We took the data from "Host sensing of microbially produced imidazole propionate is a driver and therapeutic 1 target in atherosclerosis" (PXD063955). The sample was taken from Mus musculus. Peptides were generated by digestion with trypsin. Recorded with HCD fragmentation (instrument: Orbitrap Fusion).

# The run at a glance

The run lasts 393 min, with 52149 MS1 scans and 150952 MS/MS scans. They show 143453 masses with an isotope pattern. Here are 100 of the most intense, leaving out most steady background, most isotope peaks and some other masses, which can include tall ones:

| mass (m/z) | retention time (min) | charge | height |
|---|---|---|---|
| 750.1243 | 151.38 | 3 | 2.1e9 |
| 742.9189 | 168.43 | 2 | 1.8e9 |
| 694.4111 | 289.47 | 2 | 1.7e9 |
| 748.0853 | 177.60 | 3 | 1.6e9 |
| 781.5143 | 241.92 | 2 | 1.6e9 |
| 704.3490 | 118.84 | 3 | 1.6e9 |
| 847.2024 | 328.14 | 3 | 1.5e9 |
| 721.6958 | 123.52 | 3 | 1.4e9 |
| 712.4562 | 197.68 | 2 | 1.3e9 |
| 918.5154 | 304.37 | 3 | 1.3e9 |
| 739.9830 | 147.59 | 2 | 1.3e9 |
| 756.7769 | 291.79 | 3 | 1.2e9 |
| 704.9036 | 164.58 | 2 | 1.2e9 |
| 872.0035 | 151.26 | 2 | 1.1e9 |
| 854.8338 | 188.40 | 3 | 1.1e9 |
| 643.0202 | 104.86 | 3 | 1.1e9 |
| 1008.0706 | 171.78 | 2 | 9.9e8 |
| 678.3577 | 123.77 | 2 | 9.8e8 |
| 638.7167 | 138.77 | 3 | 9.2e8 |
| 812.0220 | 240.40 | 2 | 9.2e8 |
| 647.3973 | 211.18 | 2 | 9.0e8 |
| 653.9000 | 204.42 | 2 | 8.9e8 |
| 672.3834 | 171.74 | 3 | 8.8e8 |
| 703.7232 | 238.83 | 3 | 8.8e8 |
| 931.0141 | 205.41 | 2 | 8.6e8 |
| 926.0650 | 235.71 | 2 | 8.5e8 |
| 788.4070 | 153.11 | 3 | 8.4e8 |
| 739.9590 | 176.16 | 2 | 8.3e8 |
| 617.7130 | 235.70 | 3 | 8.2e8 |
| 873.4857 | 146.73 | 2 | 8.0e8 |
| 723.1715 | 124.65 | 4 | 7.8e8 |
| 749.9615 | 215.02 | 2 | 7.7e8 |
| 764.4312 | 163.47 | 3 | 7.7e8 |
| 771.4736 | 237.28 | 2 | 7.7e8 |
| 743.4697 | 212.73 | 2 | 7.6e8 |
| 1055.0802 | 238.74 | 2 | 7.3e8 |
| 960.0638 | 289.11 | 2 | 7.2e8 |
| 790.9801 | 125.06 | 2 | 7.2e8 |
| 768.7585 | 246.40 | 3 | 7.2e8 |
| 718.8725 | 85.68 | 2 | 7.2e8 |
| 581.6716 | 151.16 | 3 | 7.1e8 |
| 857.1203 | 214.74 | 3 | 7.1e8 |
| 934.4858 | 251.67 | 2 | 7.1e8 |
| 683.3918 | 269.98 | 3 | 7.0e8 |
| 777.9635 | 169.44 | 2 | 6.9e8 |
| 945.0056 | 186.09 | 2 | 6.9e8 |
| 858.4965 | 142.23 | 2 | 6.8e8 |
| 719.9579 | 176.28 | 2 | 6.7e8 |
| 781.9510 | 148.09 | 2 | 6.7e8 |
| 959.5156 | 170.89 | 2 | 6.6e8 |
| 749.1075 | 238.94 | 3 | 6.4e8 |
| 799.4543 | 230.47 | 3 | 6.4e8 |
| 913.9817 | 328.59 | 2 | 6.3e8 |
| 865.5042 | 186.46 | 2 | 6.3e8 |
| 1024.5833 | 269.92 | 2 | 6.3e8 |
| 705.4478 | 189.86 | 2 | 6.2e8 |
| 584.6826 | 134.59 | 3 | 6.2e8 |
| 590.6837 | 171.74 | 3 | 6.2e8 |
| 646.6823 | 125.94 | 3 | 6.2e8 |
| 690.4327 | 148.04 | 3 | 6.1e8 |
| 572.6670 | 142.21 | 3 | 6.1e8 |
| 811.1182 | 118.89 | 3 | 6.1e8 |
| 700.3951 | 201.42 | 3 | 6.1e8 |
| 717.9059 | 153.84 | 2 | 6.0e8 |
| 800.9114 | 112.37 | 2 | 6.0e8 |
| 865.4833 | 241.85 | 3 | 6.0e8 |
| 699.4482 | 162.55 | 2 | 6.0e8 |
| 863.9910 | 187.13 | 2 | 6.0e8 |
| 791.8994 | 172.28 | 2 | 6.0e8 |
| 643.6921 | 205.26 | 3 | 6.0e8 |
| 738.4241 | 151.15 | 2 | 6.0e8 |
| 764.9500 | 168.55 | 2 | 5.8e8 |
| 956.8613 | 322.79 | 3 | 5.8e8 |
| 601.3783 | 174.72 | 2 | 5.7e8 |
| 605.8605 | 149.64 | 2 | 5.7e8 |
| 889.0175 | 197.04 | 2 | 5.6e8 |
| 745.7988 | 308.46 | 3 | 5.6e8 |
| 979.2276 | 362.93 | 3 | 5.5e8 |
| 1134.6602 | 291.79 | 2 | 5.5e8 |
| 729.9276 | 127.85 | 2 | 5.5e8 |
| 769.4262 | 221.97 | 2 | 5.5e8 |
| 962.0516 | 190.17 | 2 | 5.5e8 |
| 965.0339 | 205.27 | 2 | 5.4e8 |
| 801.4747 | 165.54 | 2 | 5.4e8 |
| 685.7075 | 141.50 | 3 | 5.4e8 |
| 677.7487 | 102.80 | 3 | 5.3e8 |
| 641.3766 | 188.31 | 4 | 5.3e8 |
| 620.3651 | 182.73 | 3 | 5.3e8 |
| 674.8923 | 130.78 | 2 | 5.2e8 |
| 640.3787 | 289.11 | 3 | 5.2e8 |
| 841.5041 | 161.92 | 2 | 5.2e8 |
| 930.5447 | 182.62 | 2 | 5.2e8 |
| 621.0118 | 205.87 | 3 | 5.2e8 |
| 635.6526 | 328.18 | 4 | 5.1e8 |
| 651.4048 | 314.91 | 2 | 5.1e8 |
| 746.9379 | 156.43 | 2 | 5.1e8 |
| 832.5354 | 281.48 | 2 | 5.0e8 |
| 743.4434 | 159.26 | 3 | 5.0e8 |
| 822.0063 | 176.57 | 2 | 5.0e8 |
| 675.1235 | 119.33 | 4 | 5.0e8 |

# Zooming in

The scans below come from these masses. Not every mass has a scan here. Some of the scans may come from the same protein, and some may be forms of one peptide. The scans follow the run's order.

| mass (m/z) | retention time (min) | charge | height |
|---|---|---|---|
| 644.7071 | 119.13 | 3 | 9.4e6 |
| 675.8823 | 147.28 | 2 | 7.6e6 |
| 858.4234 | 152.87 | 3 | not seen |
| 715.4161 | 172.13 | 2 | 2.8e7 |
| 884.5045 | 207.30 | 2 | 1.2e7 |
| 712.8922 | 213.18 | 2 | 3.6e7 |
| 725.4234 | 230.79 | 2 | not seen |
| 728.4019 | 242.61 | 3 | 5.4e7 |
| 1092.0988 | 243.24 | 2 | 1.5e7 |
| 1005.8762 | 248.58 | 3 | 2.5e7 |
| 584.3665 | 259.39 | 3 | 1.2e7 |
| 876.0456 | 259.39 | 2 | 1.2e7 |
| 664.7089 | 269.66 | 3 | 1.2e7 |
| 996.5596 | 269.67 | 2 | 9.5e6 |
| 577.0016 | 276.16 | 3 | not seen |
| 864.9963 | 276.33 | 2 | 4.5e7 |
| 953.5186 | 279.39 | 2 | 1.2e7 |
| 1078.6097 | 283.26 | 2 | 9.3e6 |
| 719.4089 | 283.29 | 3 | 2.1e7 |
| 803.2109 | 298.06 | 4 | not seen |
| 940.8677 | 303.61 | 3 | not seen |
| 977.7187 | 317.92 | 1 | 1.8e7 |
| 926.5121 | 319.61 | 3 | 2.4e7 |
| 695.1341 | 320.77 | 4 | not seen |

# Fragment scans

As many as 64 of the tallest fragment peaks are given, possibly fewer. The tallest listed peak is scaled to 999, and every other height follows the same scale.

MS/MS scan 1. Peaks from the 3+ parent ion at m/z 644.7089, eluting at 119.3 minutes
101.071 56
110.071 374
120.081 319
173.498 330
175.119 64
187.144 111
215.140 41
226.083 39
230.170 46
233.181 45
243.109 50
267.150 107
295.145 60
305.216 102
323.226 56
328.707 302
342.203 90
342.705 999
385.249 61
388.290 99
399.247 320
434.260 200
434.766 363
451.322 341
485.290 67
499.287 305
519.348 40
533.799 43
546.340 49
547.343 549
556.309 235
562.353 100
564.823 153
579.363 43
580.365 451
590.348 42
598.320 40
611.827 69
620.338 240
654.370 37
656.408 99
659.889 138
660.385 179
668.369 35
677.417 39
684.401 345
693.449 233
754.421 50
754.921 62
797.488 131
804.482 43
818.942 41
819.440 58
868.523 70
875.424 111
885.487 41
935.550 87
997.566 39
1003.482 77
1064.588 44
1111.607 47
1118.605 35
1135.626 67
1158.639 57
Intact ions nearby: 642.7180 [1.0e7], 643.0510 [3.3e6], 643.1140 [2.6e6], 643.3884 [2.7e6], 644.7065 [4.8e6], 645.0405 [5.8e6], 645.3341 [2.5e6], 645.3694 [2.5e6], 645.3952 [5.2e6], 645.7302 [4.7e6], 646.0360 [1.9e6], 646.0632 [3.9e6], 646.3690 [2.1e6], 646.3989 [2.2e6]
Assigned peaks:
- 451.32: y(1) +K(+304.21)
- 580.37: y(2) +E
- 693.45: y(3) +I
- 935.55: y(5) +NQ
- 1064.59: y(6) +E
- 1135.63: y(7) +A
- 434.26: b(1) +(+304.21)-E
- 547.34: b(2) +L
- 684.40: b(3) +H
- 342.71: b(3)(2+)
- 797.49: b(4) +L
- 399.25: b(4)(2+)
- 868.52: b(5) +A
- 434.77: b(5)(2+)
- 997.57: b(6) +E
- 499.29: b(6)(2+)
- 1111.61: b(7) +N
- 556.31: b(7)(2+)
- 620.34: b(8)(2+) +Q
- 562.35: y(2)-H2O
- 804.48: y(4)-NH3
- 1118.61: y(7)-NH3
- 611.83: b(8)-NH3(2+)
- 668.37: b(9)-NH3(2+)
- 519.35: a(2)
- 656.41: a(3)
- 243.11: internal NQ
- 101.07: Imm-Q
- 110.07: Imm-H
- 305.22: whole tag
Possible peptides:
#1 (+304.21)-ELHLAENQIEK(+304.21): confident
From: Leucine-rich repeat-containing protein 40 (Lrrc40, Q9CRC8)

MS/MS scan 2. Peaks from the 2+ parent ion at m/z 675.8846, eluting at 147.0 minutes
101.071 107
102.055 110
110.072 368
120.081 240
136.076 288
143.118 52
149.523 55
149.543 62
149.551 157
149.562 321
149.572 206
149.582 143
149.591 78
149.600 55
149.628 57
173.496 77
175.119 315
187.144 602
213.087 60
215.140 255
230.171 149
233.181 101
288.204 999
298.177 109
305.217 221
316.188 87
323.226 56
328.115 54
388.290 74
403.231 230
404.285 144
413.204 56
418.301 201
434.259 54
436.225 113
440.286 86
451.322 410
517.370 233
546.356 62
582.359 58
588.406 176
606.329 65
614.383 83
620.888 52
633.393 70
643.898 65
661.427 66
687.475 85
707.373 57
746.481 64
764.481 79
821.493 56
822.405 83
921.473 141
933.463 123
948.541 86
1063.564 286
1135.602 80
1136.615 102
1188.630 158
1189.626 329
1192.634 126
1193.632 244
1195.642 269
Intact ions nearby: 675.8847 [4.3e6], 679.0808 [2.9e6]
Assigned peaks:
- 175.12: y(1) +R
- 288.20: y(2) +L
- 403.23: y(3) +D
- 933.46: y(8)
- 418.30: b(1) +(+304.21)-L
- 546.36: b(2) +Q
- 633.39: b(3) +S
- 746.48: b(4) +L
- 948.54: b(6) +SD
- 1063.56: b(7) +D
- 101.07: Imm-Q
- 305.22: whole tag
Possible peptides:
#1 (+304.21)-LQSLSDDLR: confident
From: Leucine-rich repeat-containing protein 40 (Lrrc40, Q9CRC8)

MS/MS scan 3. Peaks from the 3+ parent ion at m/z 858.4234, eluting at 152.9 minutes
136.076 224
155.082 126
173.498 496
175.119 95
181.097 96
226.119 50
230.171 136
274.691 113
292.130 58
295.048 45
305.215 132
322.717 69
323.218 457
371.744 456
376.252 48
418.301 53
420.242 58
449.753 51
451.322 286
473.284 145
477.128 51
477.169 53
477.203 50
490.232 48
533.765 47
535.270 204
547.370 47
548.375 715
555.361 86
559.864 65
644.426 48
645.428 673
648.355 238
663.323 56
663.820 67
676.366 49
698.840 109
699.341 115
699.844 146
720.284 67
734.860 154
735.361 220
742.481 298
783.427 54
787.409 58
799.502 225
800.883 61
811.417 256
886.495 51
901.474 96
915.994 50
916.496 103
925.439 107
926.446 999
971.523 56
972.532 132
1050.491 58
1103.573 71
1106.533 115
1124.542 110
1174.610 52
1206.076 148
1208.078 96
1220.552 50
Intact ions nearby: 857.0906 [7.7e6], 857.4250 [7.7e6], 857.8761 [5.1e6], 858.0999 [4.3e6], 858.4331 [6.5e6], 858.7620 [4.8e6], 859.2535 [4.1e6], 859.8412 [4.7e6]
Assigned peaks:
- 451.32: y(1) +K(+304.21)
- 548.38: y(2) +P
- 274.69: y(2)(2+)
- 645.43: y(3) +P
- 323.22: y(3)(2+)
- 742.48: y(4) +P
- 371.74: y(4)(2+)
- 799.50: y(5) +G
- 420.24: b(1) +(+304.21)-D
- 535.27: b(2) +D
- 648.36: b(3) +L
- 811.42: b(4) +Y
- 926.45: b(5) +D
- 1124.54: b(7) +PT
- 1106.53: b(7)-H2O
- 783.43: a(4)
- 155.08: internal GP
- 292.13: internal YQ
- 477.20: internal YDPT
- 490.23: internal PTYQ
- 720.28: internal PTYQDD
- 136.08: Imm-Y
- 305.22: whole tag
Possible peptides:
#1 (+304.21)-DDLYDPTYQDDEGPPPK(+304.21): likely
#2 (+304.21)-DDLYDPSYQDEEGPPPK(+304.21): unlikely
From: Stearoyl-CoA desaturase 2 (Scd2, P13011), if the peptide is right

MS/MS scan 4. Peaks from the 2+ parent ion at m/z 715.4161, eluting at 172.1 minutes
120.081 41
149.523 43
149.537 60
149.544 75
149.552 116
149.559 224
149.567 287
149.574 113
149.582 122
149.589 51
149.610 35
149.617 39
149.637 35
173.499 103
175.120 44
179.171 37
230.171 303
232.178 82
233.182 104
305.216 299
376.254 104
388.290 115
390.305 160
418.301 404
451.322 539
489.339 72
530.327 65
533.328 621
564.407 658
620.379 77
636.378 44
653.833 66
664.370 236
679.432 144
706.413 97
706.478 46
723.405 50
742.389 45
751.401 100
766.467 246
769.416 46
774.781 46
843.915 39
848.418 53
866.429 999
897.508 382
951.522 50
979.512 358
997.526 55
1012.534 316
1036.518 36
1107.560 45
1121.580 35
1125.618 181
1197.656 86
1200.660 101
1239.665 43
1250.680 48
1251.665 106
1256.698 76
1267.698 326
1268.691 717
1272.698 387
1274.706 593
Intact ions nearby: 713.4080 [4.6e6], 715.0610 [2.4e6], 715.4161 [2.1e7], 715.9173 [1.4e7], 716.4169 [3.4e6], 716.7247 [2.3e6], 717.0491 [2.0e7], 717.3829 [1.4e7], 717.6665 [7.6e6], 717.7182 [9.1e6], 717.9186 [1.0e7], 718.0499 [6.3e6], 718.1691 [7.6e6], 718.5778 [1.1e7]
Assigned peaks:
- 451.32: y(1) +K(+304.21)
- 564.41: y(2) +L
- 679.43: y(3) +D
- 766.47: y(4) +S
- 897.51: y(5) +M
- 1012.53: y(6) +D
- 418.30: b(1) +(+304.21)-L
- 533.33: b(2) +D
- 664.37: b(3) +M
- 751.40: b(4) +S
- 866.43: b(5) +D
- 979.51: b(6) +L
- 848.42: b(5)-H2O
- 390.31: a(1)
- 636.38: a(3)
- 723.41: a(4)
- 951.52: a(6)
- 706.41: parent-H2O(2+)
- 305.22: whole tag
Possible peptides:
#1 (+304.21)-LDMSDLK(+304.21): confident
From: Stearoyl-CoA desaturase 2 (Scd2, P13011) (or a close relative)

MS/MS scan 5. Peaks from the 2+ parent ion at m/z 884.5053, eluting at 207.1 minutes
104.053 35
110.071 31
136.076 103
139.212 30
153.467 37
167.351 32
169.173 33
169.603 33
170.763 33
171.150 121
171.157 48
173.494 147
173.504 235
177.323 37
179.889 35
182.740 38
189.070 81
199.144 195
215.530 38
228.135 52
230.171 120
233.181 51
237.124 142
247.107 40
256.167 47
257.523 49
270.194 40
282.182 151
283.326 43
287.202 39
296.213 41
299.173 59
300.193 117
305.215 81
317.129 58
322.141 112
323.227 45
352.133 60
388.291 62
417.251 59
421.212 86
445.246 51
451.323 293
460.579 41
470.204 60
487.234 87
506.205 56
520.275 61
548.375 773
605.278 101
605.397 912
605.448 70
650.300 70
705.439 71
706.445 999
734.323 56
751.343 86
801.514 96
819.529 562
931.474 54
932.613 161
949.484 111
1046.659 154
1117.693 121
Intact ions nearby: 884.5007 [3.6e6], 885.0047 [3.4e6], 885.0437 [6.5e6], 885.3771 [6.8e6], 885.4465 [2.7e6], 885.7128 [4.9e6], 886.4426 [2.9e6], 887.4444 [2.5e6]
Assigned peaks:
- 451.32: y(1) +K(+304.21)
- 548.38: y(2) +P
- 605.40: y(3) +G
- 706.45: y(4) +T
- 819.53: y(5) +L
- 932.61: y(6) +L
- 1046.66: y(7) +N
- 1117.69: y(8) +A
- 199.14: b(2) +VV
- 300.19: b(3) +T
- 520.28: b(5) +YG
- 949.48: b(9)
- 801.51: y(5)-H2O
- 282.18: b(3)-H2O
- 445.25: b(4)-H2O
- 931.47: b(9)-H2O
- 171.15: a(2)
- 189.07: internal GM
- 228.14: internal NL
- 299.17: internal ANL
- 317.13: internal MAN
- 322.14: internal TYG
- 352.13: internal YGM
- 421.21: internal VTYG
- 104.05: Imm-M
- 136.08: Imm-Y
- 305.22: whole tag
Possible peptides:
#1 VVTYGMANLLTGPK(+304.21): confident
From: Synaptic vesicle membrane protein VAT-1 homolog (Vat1, Q62465)

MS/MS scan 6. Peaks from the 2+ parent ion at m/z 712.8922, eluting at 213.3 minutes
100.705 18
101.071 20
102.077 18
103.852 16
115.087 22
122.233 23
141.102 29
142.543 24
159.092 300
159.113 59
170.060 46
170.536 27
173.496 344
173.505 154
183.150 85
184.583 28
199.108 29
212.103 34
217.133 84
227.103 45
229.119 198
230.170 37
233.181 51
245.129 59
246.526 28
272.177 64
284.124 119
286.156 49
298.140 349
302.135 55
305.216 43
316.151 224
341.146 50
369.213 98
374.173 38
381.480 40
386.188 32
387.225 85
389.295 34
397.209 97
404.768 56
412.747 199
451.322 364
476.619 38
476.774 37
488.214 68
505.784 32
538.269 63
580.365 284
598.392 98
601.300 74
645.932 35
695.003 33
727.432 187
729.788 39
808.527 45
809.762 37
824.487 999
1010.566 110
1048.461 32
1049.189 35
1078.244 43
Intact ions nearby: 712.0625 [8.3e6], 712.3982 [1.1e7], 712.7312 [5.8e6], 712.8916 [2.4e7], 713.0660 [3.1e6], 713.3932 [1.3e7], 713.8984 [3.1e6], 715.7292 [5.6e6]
Assigned peaks:
- 451.32: y(1) +K(+304.21)
- 580.37: y(2) +E
- 727.43: y(3) +F
- 824.49: y(4) +P
- 412.75: y(4)(2+)
- 1010.57: y(5) +W
- 505.78: y(5)(2+)
- 229.12: b(2) +ID
- 316.15: b(3) +S
- 601.30: b(5) +VW
- 298.14: b(3)-H2O
- 397.21: b(4)-H2O
- 217.13: internal PF-CO
- 245.13: internal PF
- 284.12: internal DSV-H2O
- 286.16: internal VW
- 302.14: internal DSV
- 374.17: internal PFE
- 488.21: internal DSVW
- 159.09: Imm-W
- 305.22: whole tag
Possible peptides:
#1 IDSVWPFEK(+304.21): confident
From: Synaptic vesicle membrane protein VAT-1 homolog (Vat1, Q62465)

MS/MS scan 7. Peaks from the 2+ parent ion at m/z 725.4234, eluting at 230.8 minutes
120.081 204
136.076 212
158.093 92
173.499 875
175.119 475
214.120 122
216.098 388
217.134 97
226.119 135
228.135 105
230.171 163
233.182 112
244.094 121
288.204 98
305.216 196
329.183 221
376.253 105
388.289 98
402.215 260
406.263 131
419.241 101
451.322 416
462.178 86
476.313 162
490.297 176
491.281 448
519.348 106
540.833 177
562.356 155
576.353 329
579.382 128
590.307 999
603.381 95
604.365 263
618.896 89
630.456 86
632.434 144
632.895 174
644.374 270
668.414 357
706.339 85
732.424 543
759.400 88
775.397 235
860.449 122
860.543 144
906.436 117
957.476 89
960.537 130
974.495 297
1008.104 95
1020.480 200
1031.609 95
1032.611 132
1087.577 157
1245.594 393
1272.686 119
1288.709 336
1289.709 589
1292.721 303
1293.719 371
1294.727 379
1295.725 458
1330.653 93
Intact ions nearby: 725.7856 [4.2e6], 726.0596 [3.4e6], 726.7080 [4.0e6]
Assigned peaks:
- 175.12: y(1) +R
- 419.24: y(3) +PF
- 590.31: y(5) +GN
- 406.26: b(1) +(+304.21)-T
- 519.35: b(2) +L
- 632.43: b(3) +L
- 860.54: b(5) +LD
- 1031.61: b(7) +GN
- 158.09: y(1)-NH3
- 402.22: y(3)-NH3
- 120.08: Imm-F
- 305.22: whole tag
Possible peptides:
#1 (+304.21)-TLLLDGNPFR: confident
From: Leucine-rich repeat-containing protein 40 (Lrrc40, Q9CRC8)

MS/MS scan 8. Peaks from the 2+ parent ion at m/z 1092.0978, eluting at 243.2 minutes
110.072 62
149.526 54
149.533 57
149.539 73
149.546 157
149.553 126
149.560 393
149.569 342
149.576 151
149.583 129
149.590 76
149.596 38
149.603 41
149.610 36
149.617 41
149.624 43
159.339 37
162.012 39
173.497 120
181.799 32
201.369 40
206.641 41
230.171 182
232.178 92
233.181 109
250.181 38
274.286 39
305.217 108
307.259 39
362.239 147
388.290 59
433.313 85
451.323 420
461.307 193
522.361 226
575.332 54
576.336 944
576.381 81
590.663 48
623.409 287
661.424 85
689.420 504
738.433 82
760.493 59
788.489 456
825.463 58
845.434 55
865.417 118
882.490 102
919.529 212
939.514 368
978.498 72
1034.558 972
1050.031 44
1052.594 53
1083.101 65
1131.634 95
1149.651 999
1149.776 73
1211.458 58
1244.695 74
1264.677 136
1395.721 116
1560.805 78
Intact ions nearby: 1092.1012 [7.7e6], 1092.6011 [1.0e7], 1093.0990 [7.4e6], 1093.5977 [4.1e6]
Assigned peaks:
- 451.32: y(1) +K(+304.21)
- 522.36: y(2) +A
- 623.41: y(3) +T
- 738.43: y(4) +D
- 825.46: y(5) +S
- 882.49: y(6) +G
- 939.51: y(7) +G
- 1052.59: y(8) +L
- 1149.65: y(9) +P
- 575.33: y(9)(2+)
- 1264.68: y(10) +D
- 1395.72: y(11) +M
- 362.24: b(1) +(+304.21)-G
- 461.31: b(2) +V
- 576.34: b(3) +D
- 689.42: b(4) +I
- 788.49: b(5) +V
- 919.53: b(6) +M
- 1034.56: b(7) +D
- 1244.70: b(9) +PL
- 1560.81: b(13)
- 1131.63: y(9)-H2O
- 433.31: a(2)
- 661.42: a(4)
- 760.49: a(5)
- 1083.10: parent-H2O(2+)
- 305.22: whole tag
Possible peptides:
#1 (+304.21)-GVDIVMDPLGGSDTAK(+304.21): confident
From: Synaptic vesicle membrane protein VAT-1 homolog (Vat1, Q62465)

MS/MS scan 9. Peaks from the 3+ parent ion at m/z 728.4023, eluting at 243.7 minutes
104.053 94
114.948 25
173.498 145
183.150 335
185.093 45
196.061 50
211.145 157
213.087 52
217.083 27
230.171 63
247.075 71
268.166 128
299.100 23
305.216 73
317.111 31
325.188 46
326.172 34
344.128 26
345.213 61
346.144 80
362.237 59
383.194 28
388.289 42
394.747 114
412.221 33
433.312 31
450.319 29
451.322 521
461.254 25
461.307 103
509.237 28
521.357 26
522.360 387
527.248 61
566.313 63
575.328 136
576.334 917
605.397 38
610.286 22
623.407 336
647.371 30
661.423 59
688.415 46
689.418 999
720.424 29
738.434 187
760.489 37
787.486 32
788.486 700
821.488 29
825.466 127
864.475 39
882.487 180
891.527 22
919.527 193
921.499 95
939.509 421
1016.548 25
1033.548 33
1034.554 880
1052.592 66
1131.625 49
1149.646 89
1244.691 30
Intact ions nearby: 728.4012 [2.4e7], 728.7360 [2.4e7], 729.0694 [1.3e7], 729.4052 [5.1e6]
Same neutral mass as scan 8, in a different charge state and at about the same time. Shared peaks include that scan's y(3), y(4), y(5), y(6), y(7), y(8), y(9) and y(9)(2+).
Assigned peaks:
- 451.32: y(1) +K(+304.21)
- 522.36: y(2) +A
- 623.41: y(3) +T
- 738.43: y(4) +D
- 825.47: y(5) +S
- 882.49: y(6) +G
- 939.51: y(7) +G
- 1052.59: y(8) +L
- 1149.65: y(9) +P
- 575.33: y(9)(2+)
- 362.24: b(1) +(+304.21)-G
- 461.31: b(2) +V
- 576.33: b(3) +D
- 689.42: b(4) +I
- 788.49: b(5) +V
- 919.53: b(6) +M
- 1034.55: b(7) +D
- 1244.69: b(9) +PL
- 605.40: y(3)-H2O
- 720.42: y(4)-H2O
- 864.48: y(6)-H2O
- 921.50: y(7)-H2O
- 461.25: y(7)-H2O(2+)
- 1016.55: b(7)-H2O
- 433.31: a(2)
- 661.42: a(4)
- 760.49: a(5)
- 891.53: a(6)
- 183.15: internal PL-CO
- 185.09: internal DP-CO
- 211.15: internal PL
- 213.09: internal DP
- 217.08: internal DT
- 247.08: internal MD
- 268.17: internal PLG
- 317.11: internal GGSD
- 325.19: internal PLGG
- 326.17: internal DPL
- 344.13: internal MDP
- 346.14: internal VMD
- 383.19: internal DPLG
- 412.22: internal PLGGS
- 527.25: internal PLGGSD
- 104.05: Imm-M
- 305.22: whole tag
Possible peptides:
#1 (+304.21)-GVDIVMDPLGGSDTAK(+304.21): confident
From: Synaptic vesicle membrane protein VAT-1 homolog (Vat1, Q62465)

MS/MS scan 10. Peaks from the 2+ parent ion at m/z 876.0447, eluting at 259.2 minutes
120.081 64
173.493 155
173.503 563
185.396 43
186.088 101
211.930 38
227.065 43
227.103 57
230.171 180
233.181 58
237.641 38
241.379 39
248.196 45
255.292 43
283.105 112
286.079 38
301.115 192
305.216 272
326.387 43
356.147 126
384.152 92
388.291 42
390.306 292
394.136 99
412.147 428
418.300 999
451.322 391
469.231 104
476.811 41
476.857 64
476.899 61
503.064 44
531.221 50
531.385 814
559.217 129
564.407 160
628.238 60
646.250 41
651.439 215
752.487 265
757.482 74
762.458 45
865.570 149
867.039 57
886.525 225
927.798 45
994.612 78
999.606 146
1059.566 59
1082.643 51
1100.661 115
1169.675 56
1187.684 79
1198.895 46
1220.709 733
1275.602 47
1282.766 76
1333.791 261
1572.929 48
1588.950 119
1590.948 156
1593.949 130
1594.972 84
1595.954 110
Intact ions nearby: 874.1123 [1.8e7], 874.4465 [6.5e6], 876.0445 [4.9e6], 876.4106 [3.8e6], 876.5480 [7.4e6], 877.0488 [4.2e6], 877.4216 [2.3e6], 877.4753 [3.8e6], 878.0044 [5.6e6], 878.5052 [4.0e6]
Assigned peaks:
- 451.32: y(1) +K(+304.21)
- 564.41: y(2) +L
- 651.44: y(3) +S
- 752.49: y(4) +T
- 865.57: y(5) +I
- 994.61: y(6) +E
- 1220.71: y(8) +PE
- 1333.79: y(9) +L
- 418.30: b(1) +(+304.21)-I
- 531.39: b(2) +L
- 757.48: b(4) +PE
- 886.53: b(5) +E
- 999.61: b(6) +I
- 1100.66: b(7) +T
- 1187.68: b(8) +S
- 1082.64: b(7)-H2O
- 1169.68: b(8)-H2O
- 1282.77: b(9)-H2O
- 390.31: a(1)
- 867.04: parent-H2O(2+)
- 227.10: internal PE
- 356.15: internal PEE
- 469.23: internal LPEE
- 305.22: whole tag
Possible peptides:
#1 (+304.21)-ILPEEITSLK(+304.21): confident
From: Leucine-rich repeat-containing protein 40 (Lrrc40, Q9CRC8)

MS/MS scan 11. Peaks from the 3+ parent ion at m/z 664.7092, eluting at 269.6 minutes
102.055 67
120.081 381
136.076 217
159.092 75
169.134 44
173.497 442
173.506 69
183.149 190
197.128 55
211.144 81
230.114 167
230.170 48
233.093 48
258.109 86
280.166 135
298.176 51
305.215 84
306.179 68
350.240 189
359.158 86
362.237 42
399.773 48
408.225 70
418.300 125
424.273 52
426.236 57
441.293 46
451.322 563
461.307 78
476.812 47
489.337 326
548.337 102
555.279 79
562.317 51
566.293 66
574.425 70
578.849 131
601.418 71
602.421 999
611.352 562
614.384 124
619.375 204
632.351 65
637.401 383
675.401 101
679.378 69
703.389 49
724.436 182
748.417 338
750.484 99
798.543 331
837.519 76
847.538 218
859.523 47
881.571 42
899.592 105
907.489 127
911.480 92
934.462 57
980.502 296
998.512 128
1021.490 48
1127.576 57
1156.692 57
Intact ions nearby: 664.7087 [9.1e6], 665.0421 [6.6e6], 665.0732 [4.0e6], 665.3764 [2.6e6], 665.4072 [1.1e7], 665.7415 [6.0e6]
Assigned peaks:
- 451.32: y(1) +K(+304.21)
- 637.40: y(2) +W
- 750.48: y(3) +L
- 847.54: y(4) +P
- 424.27: y(4)(2+)
- 362.24: b(1) +(+304.21)-G
- 461.31: b(2) +V
- 548.34: b(3) +S
- 619.38: b(4) +A
- 748.42: b(5) +E
- 911.48: b(6) +Y
- 998.51: b(7) +S
- 980.50: b(7)-H2O
- 1127.58: b(8)-H2O
- 102.06: Imm-E
- 120.08: Imm-F
- 136.08: Imm-Y
- 159.09: Imm-W
- 305.22: whole tag
Possible peptides:
#1 (+304.21)-GVSAEYSFPLWK(+304.21): confident
From: Sorting and assembly machinery component 50 homolog (Samm50, Q8BGH2)
Likely interfering peptide: (+304.21)-IAIPVTQELIC(+57.02)K(+304.21), 3+, precursor 665.07. Ions: b(2) 489.34, b(3) 602.42, y(2) 611.35, y(3) 724.44, b(5) 798.54, y(4) 837.52, b(6) 899.59, b(8) 1156.69

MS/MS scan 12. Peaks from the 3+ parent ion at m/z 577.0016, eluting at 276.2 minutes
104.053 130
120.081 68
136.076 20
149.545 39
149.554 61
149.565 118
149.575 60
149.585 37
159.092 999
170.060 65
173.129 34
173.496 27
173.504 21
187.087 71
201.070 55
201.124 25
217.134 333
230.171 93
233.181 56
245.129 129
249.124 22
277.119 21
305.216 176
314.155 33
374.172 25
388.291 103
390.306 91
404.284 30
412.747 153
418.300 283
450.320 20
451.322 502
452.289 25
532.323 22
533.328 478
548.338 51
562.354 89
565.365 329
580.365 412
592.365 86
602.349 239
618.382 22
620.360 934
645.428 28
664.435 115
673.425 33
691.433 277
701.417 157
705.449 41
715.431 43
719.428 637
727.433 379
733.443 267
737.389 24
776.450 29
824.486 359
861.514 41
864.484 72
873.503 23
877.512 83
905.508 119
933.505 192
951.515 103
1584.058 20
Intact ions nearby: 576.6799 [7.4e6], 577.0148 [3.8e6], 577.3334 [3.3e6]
Against scan 6, this peptide measures about 304.21 Da heavier. Recurring here: that scan's y(1), y(2), y(3), y(4) and y(4)(2+). Moved by the same mass: scan 6's b(2) to 533.33, b(3) to 620.36, b(5) to 905.51.
Assigned peaks:
- 451.32: y(1) +K(+304.21)
- 580.37: y(2) +E
- 727.43: y(3) +F
- 824.49: y(4) +P
- 412.75: y(4)(2+)
- 418.30: b(1) +(+304.21)-I
- 533.33: b(2) +D
- 620.36: b(3) +S
- 719.43: b(4) +V
- 905.51: b(5) +W
- 562.35: y(2)-H2O
- 602.35: b(3)-H2O
- 701.42: b(4)-H2O
- 390.31: a(1)
- 592.37: a(3)
- 691.43: a(4)
- 877.51: a(5)
- 217.13: internal PF-CO
- 245.13: internal PF
- 249.12: internal FE-CO
- 277.12: internal FE
- 374.17: internal PFE
- 120.08: Imm-F
- 159.09: Imm-W
- 305.22: whole tag
Possible peptides:
#1 (+304.21)-IDSVWPFEK(+304.21): confident
From: Synaptic vesicle membrane protein VAT-1 homolog (Vat1, Q62465)

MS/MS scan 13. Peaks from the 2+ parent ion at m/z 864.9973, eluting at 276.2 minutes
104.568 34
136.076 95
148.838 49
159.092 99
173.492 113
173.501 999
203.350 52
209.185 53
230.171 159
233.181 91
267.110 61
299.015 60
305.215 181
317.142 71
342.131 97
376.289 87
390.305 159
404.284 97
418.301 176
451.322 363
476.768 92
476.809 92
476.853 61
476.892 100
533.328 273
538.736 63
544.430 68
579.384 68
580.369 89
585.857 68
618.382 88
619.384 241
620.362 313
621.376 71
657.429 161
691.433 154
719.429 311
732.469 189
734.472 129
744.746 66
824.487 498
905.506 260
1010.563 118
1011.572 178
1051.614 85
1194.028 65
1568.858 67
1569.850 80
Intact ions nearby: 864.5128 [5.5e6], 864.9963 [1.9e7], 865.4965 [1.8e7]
Same neutral mass as scan 12, at another charge and at about the same time. Recurring here: scan 12's b(1), b(2), b(3), b(4), b(5), y(1), y(2) and y(4).
Assigned peaks:
- 451.32: y(1) +K(+304.21)
- 580.37: y(2) +E
- 824.49: y(4) +PF
- 1010.56: y(5) +W
- 418.30: b(1) +(+304.21)-I
- 533.33: b(2) +D
- 620.36: b(3) +S
- 719.43: b(4) +V
- 905.51: b(5) +W
- 390.31: a(1)
- 691.43: a(4)
- 159.09: Imm-W
- 305.22: whole tag
Possible peptides:
#1 (+304.21)-IDSVWPFEK(+304.21): confident
From: Synaptic vesicle membrane protein VAT-1 homolog (Vat1, Q62465)

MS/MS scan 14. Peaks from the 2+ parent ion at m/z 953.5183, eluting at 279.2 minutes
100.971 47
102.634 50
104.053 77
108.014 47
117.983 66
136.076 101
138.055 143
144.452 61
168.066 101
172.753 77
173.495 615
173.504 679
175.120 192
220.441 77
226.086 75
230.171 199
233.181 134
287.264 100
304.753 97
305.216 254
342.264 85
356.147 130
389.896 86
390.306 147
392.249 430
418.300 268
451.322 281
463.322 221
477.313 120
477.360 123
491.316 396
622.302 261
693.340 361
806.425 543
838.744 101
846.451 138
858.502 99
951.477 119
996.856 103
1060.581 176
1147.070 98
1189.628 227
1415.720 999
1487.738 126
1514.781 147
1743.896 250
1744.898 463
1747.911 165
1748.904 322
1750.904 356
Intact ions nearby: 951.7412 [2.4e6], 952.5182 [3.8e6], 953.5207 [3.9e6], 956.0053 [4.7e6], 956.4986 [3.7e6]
Assigned peaks:
- 175.12: y(1) +R
- 858.50: y(7)
- 1060.58: y(9) +MA
- 1189.63: y(10) +E
- 1415.72: y(12) +PE
- 1514.78: y(13) +V
- 392.25: b(1) +(+304.21)-S
- 491.32: b(2) +V
- 846.45: b(5) +PEE
- 463.32: a(2)
- 356.15: internal PEE
- 104.05: Imm-M
- 305.22: whole tag
Possible peptides:
#1 (+304.21)-SVPEEMALLQSLER: probable
From: Leucine-rich repeat-containing protein 40 (Lrrc40, Q9CRC8)

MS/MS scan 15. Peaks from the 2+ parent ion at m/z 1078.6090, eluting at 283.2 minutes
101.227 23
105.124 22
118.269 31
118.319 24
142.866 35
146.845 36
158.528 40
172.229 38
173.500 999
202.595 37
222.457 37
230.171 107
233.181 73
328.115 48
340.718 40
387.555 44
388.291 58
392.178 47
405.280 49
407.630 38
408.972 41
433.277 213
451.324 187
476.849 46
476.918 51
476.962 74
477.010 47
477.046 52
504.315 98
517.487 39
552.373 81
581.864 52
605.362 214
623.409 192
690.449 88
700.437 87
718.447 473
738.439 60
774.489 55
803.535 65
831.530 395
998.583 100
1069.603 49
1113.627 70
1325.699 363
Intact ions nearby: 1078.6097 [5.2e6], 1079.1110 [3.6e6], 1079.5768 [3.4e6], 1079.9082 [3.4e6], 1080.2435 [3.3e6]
Assigned peaks:
- 451.32: y(1) +K(+304.21)
- 552.37: y(2) +T
- 623.41: y(3) +A
- 738.44: y(4) +D
- 998.58: y(6) +LF
- 1113.63: y(7) +D
- 1325.70: y(9) +PD
- 433.28: b(1) +(+304.21)-Q
- 504.32: b(2) +A
- 605.36: b(3) +T
- 718.45: b(4) +L
- 831.53: b(5) +I
- 700.44: b(4)-H2O
- 405.28: a(1)
- 690.45: a(4)
- 803.54: a(5)
- 1069.60: parent-H2O(2+)
- 328.12: internal PDD
Possible peptides:
#1 (+304.21)-QATLIPDDLFDATK(+304.21): confident
From: Leucine-rich repeat-containing protein 40 (Lrrc40, Q9CRC8)

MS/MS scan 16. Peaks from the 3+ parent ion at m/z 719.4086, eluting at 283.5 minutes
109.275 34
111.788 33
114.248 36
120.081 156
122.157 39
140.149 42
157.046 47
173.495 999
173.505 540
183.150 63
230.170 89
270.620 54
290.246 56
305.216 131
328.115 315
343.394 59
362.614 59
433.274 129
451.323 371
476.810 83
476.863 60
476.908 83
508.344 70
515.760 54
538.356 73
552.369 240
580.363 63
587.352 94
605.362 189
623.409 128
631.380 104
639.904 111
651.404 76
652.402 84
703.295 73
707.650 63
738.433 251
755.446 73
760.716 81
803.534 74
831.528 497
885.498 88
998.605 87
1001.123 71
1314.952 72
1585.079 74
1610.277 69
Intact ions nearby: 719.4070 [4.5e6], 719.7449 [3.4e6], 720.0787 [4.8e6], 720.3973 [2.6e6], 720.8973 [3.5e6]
The same neutral mass as scan 15, in a different charge state and at about the same time. Recurring here: scan 15's b(1), b(3), b(5), y(1), y(2), y(3) and y(4).
Assigned peaks:
- 451.32: y(1) +K(+304.21)
- 552.37: y(2) +T
- 623.41: y(3) +A
- 738.43: y(4) +D
- 885.50: y(5) +F
- 433.27: b(1) +(+304.21)-Q
- 605.36: b(3) +AT
- 831.53: b(5) +LI
- 587.35: b(3)-H2O
- 803.53: a(5)
- 328.12: internal PDD
- 703.30: internal PDDLFD
- 120.08: Imm-F
- 305.22: whole tag
Possible peptides:
#1 (+304.21)-QATLIPDDLFDATK(+304.21): confident
From: Leucine-rich repeat-containing protein 40 (Lrrc40, Q9CRC8)

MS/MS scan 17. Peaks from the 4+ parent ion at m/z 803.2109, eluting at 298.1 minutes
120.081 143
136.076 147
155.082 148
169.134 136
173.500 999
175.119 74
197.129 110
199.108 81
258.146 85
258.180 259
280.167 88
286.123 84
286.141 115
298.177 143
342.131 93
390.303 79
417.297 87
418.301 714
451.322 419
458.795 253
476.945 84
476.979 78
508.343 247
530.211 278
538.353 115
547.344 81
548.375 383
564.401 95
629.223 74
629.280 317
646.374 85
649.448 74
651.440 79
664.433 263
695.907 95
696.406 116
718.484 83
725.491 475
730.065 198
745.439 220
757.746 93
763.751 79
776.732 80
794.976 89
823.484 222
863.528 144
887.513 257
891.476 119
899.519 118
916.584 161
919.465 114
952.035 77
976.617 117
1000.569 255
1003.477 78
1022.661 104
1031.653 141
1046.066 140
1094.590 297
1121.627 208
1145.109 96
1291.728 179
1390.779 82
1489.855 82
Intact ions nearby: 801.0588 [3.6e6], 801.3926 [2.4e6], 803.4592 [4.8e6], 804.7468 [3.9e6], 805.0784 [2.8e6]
Assigned peaks:
- 451.32: y(1) +K(+304.21)
- 1121.63: y(8)
- 1291.73: y(10) +AV
- 646.37: y(10)(2+)
- 695.91: y(11)(2+) +V
- 1489.86: y(12) +V
- 745.44: y(12)(2+)
- 794.98: y(13)(2+) +V
- 823.48: y(14)(2+) +G
- 887.51: y(16)(2+) +GA
- 952.04: y(17)(2+) +E
- 1046.07: y(19)(2+) +GM
- 1094.59: y(20)(2+) +P
- 730.07: y(20)(3+)
- 1145.11: y(21)(2+) +T
- 763.75: y(21)(3+)
- 418.30: b(1) +(+304.21)-L
- 725.49: b(4) +PPL
- 1022.66: b(7) +PVT
- 390.30: a(1)
- 280.17: internal PVT-H2O
- 286.12: internal PGM
- 286.14: internal VGE
- 298.18: internal PVT
- 696.41: y(11)(2+) 13C
Possible peptides:
#1 (+304.21)-LPPLPVTPGMEGAGVVVAVGEGVGDRK(+304.21): confident
From: Synaptic vesicle membrane protein VAT-1 homolog (Vat1, Q62465)

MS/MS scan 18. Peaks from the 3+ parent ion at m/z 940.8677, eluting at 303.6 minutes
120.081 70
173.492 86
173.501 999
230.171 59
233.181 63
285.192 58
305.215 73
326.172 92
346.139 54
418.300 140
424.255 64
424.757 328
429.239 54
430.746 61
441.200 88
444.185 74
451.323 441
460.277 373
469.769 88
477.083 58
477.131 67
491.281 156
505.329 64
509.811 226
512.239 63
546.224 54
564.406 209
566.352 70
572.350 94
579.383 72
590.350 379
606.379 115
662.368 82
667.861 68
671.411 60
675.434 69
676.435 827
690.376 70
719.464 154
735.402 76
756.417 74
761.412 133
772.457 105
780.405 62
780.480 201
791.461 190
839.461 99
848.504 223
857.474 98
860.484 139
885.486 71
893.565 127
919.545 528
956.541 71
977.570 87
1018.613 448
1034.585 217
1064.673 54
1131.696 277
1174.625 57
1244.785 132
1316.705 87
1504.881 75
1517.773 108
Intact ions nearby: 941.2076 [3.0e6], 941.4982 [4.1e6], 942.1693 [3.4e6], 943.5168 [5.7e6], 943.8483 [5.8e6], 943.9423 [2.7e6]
Assigned peaks:
- 451.32: y(1) +K(+304.21)
- 579.38: y(2) +Q
- 676.44: y(3) +P
- 791.46: y(4) +D
- 977.57: y(6) +SV
- 1034.59: y(7) +G
- 418.30: b(1) +(+304.21)-I
- 505.33: b(2) +S
- 606.38: b(3) +T
- 719.46: b(4) +L
- 848.50: b(5) +E
- 919.55: b(6) +A
- 1018.61: b(7) +V
- 1131.70: b(8) +L
- 1244.79: b(9) +I
- 780.41: y(12)-NH3(2+)
- 444.19: internal SNNQ
- 305.22: whole tag
Possible peptides:
#1 (+304.21)-ISTLEAVLISNNQVGSVDPQK(+304.21): confident
From: Leucine-rich repeat-containing protein 40 (Lrrc40, Q9CRC8)

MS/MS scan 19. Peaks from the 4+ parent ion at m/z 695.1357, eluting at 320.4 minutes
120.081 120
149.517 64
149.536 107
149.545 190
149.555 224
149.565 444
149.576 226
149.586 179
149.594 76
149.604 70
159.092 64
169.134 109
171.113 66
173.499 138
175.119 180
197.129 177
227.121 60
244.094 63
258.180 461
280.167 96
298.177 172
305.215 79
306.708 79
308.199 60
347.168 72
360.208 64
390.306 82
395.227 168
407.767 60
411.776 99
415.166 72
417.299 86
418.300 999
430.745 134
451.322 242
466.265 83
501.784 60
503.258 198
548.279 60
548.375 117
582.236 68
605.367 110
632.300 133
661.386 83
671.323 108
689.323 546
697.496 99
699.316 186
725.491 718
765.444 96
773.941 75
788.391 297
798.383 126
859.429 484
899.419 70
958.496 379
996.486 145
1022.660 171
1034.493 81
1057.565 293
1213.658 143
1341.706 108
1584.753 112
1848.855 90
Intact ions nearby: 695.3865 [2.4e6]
Against scan 17, this peptide measures about 432.30 Da lighter. Recurring here: scan 17's b(1), b(4) and b(7). Shifted by that mass: scan 17's y(8) to 689.32 (y(7) here), y(10) to 859.43 (y(9) here), y(12) to 1057.57 (y(11) here).
Assigned peaks:
- 175.12: y(1) +R
- 347.17: y(3) +GD
- 503.26: y(5) +GV
- 632.30: y(6) +E
- 689.32: y(7) +G
- 788.39: y(8) +V
- 859.43: y(9) +A
- 958.50: y(10) +V
- 1057.57: y(11) +V
- 1213.66: y(13) +GV
- 1341.71: y(15) +GA
- 418.30: b(1) +(+304.21)-L
- 725.49: b(4) +PPL
- 1022.66: b(7) +PVT
- 390.31: a(1)
- 697.50: a(4)
- 169.13: internal PV-CO
- 171.11: internal VA
- 197.13: internal PV
- 244.09: internal GEG
- 280.17: internal PVT-H2O
- 298.18: internal PVT
- 308.20: internal PPL
- 395.23: internal PVTP
- 415.17: internal PGME
- 605.37: internal PPLPVT
- 305.22: whole tag
Possible peptides:
#1 (+304.21)-LPPLPVTPGMEGAGVVVAVGEGVGDR: confident
From: Synaptic vesicle membrane protein VAT-1 homolog (Vat1, Q62465)

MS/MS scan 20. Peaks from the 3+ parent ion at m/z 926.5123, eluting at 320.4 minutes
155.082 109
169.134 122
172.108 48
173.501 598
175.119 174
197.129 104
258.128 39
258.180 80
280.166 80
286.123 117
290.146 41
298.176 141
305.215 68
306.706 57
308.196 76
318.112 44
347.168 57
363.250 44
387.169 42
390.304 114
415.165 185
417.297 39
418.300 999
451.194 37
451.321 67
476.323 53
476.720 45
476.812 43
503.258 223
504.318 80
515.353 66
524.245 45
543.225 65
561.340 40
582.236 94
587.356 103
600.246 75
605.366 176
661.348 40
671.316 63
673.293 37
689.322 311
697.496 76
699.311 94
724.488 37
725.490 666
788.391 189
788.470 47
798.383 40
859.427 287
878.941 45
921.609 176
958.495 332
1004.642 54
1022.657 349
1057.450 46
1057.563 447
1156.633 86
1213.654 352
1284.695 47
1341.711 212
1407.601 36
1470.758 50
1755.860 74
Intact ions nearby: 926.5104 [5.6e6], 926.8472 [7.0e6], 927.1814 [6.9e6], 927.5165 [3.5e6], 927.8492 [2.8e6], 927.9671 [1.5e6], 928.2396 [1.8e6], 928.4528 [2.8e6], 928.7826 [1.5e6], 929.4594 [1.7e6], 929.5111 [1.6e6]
Same neutral mass as scan 19, at another charge and at about the same time. Recurring here: that scan's y(5), y(7), y(8), y(9), y(10), y(11), y(13) and y(15).
Assigned peaks:
- 175.12: y(1) +R
- 290.15: y(2) +D
- 347.17: y(3) +G
- 503.26: y(5) +GV
- 689.32: y(7) +GE
- 788.39: y(8) +V
- 859.43: y(9) +A
- 958.50: y(10) +V
- 1057.56: y(11) +V
- 1156.63: y(12) +V
- 1213.65: y(13) +G
- 1284.70: y(14) +A
- 1341.71: y(15) +G
- 1470.76: y(16) +E
- 1755.86: y(19) +PGM
- 418.30: b(1) +(+304.21)-L
- 515.35: b(2) +P
- 725.49: b(4) +PL
- 921.61: b(6) +PV
- 1022.66: b(7) +T
- 671.32: y(7)-H2O
- 1004.64: b(7)-H2O
- 390.30: a(1)
- 697.50: a(4)
- 155.08: internal PG
- 169.13: internal PV-CO
- 197.13: internal PV
- 280.17: internal PVT-H2O
- 286.12: internal PGM
- 298.18: internal PVT
- 308.20: internal PPL
- 318.11: internal GME
- 387.17: internal TPGM
- 415.17: internal PGME
- 504.32: internal PPLPV
- 543.23: internal PGMEGA
- 605.37: internal PPLPVT
- 305.22: whole tag
Possible peptides:
#1 (+304.21)-LPPLPVTPGMEGAGVVVAVGEGVGDR: confident
From: Synaptic vesicle membrane protein VAT-1 homolog (Vat1, Q62465)

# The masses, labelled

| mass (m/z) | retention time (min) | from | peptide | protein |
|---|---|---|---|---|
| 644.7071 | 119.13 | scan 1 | (+304.21)-ELHLAENQIEK(+304.21) | Lrrc40 |
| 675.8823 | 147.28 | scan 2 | (+304.21)-LQSLSDDLR | Lrrc40 |
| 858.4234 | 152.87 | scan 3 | (+304.21)-DDLYDPTYQDDEGPPPK(+304.21) (uncertain) | Scd2, if the peptide is right |
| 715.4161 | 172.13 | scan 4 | (+304.21)-LDMSDLK(+304.21) | Scd2 (or a close relative) |
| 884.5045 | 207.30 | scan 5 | VVTYGMANLLTGPK(+304.21) | Vat1 |
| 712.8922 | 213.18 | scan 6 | IDSVWPFEK(+304.21) | Vat1 |
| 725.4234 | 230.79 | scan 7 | (+304.21)-TLLLDGNPFR | Lrrc40 |
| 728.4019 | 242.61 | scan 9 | (+304.21)-GVDIVMDPLGGSDTAK(+304.21) | Vat1 |
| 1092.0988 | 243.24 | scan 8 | (+304.21)-GVDIVMDPLGGSDTAK(+304.21) | Vat1 |
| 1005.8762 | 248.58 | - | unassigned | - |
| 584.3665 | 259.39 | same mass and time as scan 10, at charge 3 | (+304.21)-ILPEEITSLK(+304.21) | Lrrc40 |
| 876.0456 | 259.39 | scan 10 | (+304.21)-ILPEEITSLK(+304.21) | Lrrc40 |
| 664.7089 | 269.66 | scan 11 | (+304.21)-GVSAEYSFPLWK(+304.21) | Samm50 |
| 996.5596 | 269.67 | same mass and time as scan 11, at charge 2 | (+304.21)-GVSAEYSFPLWK(+304.21) | Samm50 |
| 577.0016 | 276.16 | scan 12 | (+304.21)-IDSVWPFEK(+304.21) | Vat1 |
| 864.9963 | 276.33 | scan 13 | (+304.21)-IDSVWPFEK(+304.21) | Vat1 |
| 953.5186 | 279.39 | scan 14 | (+304.21)-SVPEEMALLQSLER | Lrrc40 |
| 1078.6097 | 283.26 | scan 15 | (+304.21)-QATLIPDDLFDATK(+304.21) | Lrrc40 |
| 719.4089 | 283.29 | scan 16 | (+304.21)-QATLIPDDLFDATK(+304.21) | Lrrc40 |
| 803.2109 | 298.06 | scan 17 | (+304.21)-LPPLPVTPGMEGAGVVVAVGEGVGDRK(+304.21) | Vat1 |
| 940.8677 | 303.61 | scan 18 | (+304.21)-ISTLEAVLISNNQVGSVDPQK(+304.21) | Lrrc40 |
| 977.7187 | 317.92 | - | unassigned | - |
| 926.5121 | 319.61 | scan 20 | (+304.21)-LPPLPVTPGMEGAGVVVAVGEGVGDR | Vat1 |
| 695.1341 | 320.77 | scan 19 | (+304.21)-LPPLPVTPGMEGAGVVVAVGEGVGDR | Vat1 |

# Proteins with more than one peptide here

- Scans 1, 2, 7, 10, 14, 15, 16 and 18: 7 peptides of Leucine-rich repeat-containing protein 40 (Lrrc40, Q9CRC8). These scans cover residues 94-102, 142-151, 269-279, 303-316, 410-423, 517-537 and 569-578 of its 602 residues.
- Scans 5, 6, 8, 9, 12, 13, 17, 19 and 20: 5 peptides of Synaptic vesicle membrane protein VAT-1 homolog (Vat1, Q62465). These scans cover residues 116-142, 269-284, 295-308 and 371-379 of its 406 residues.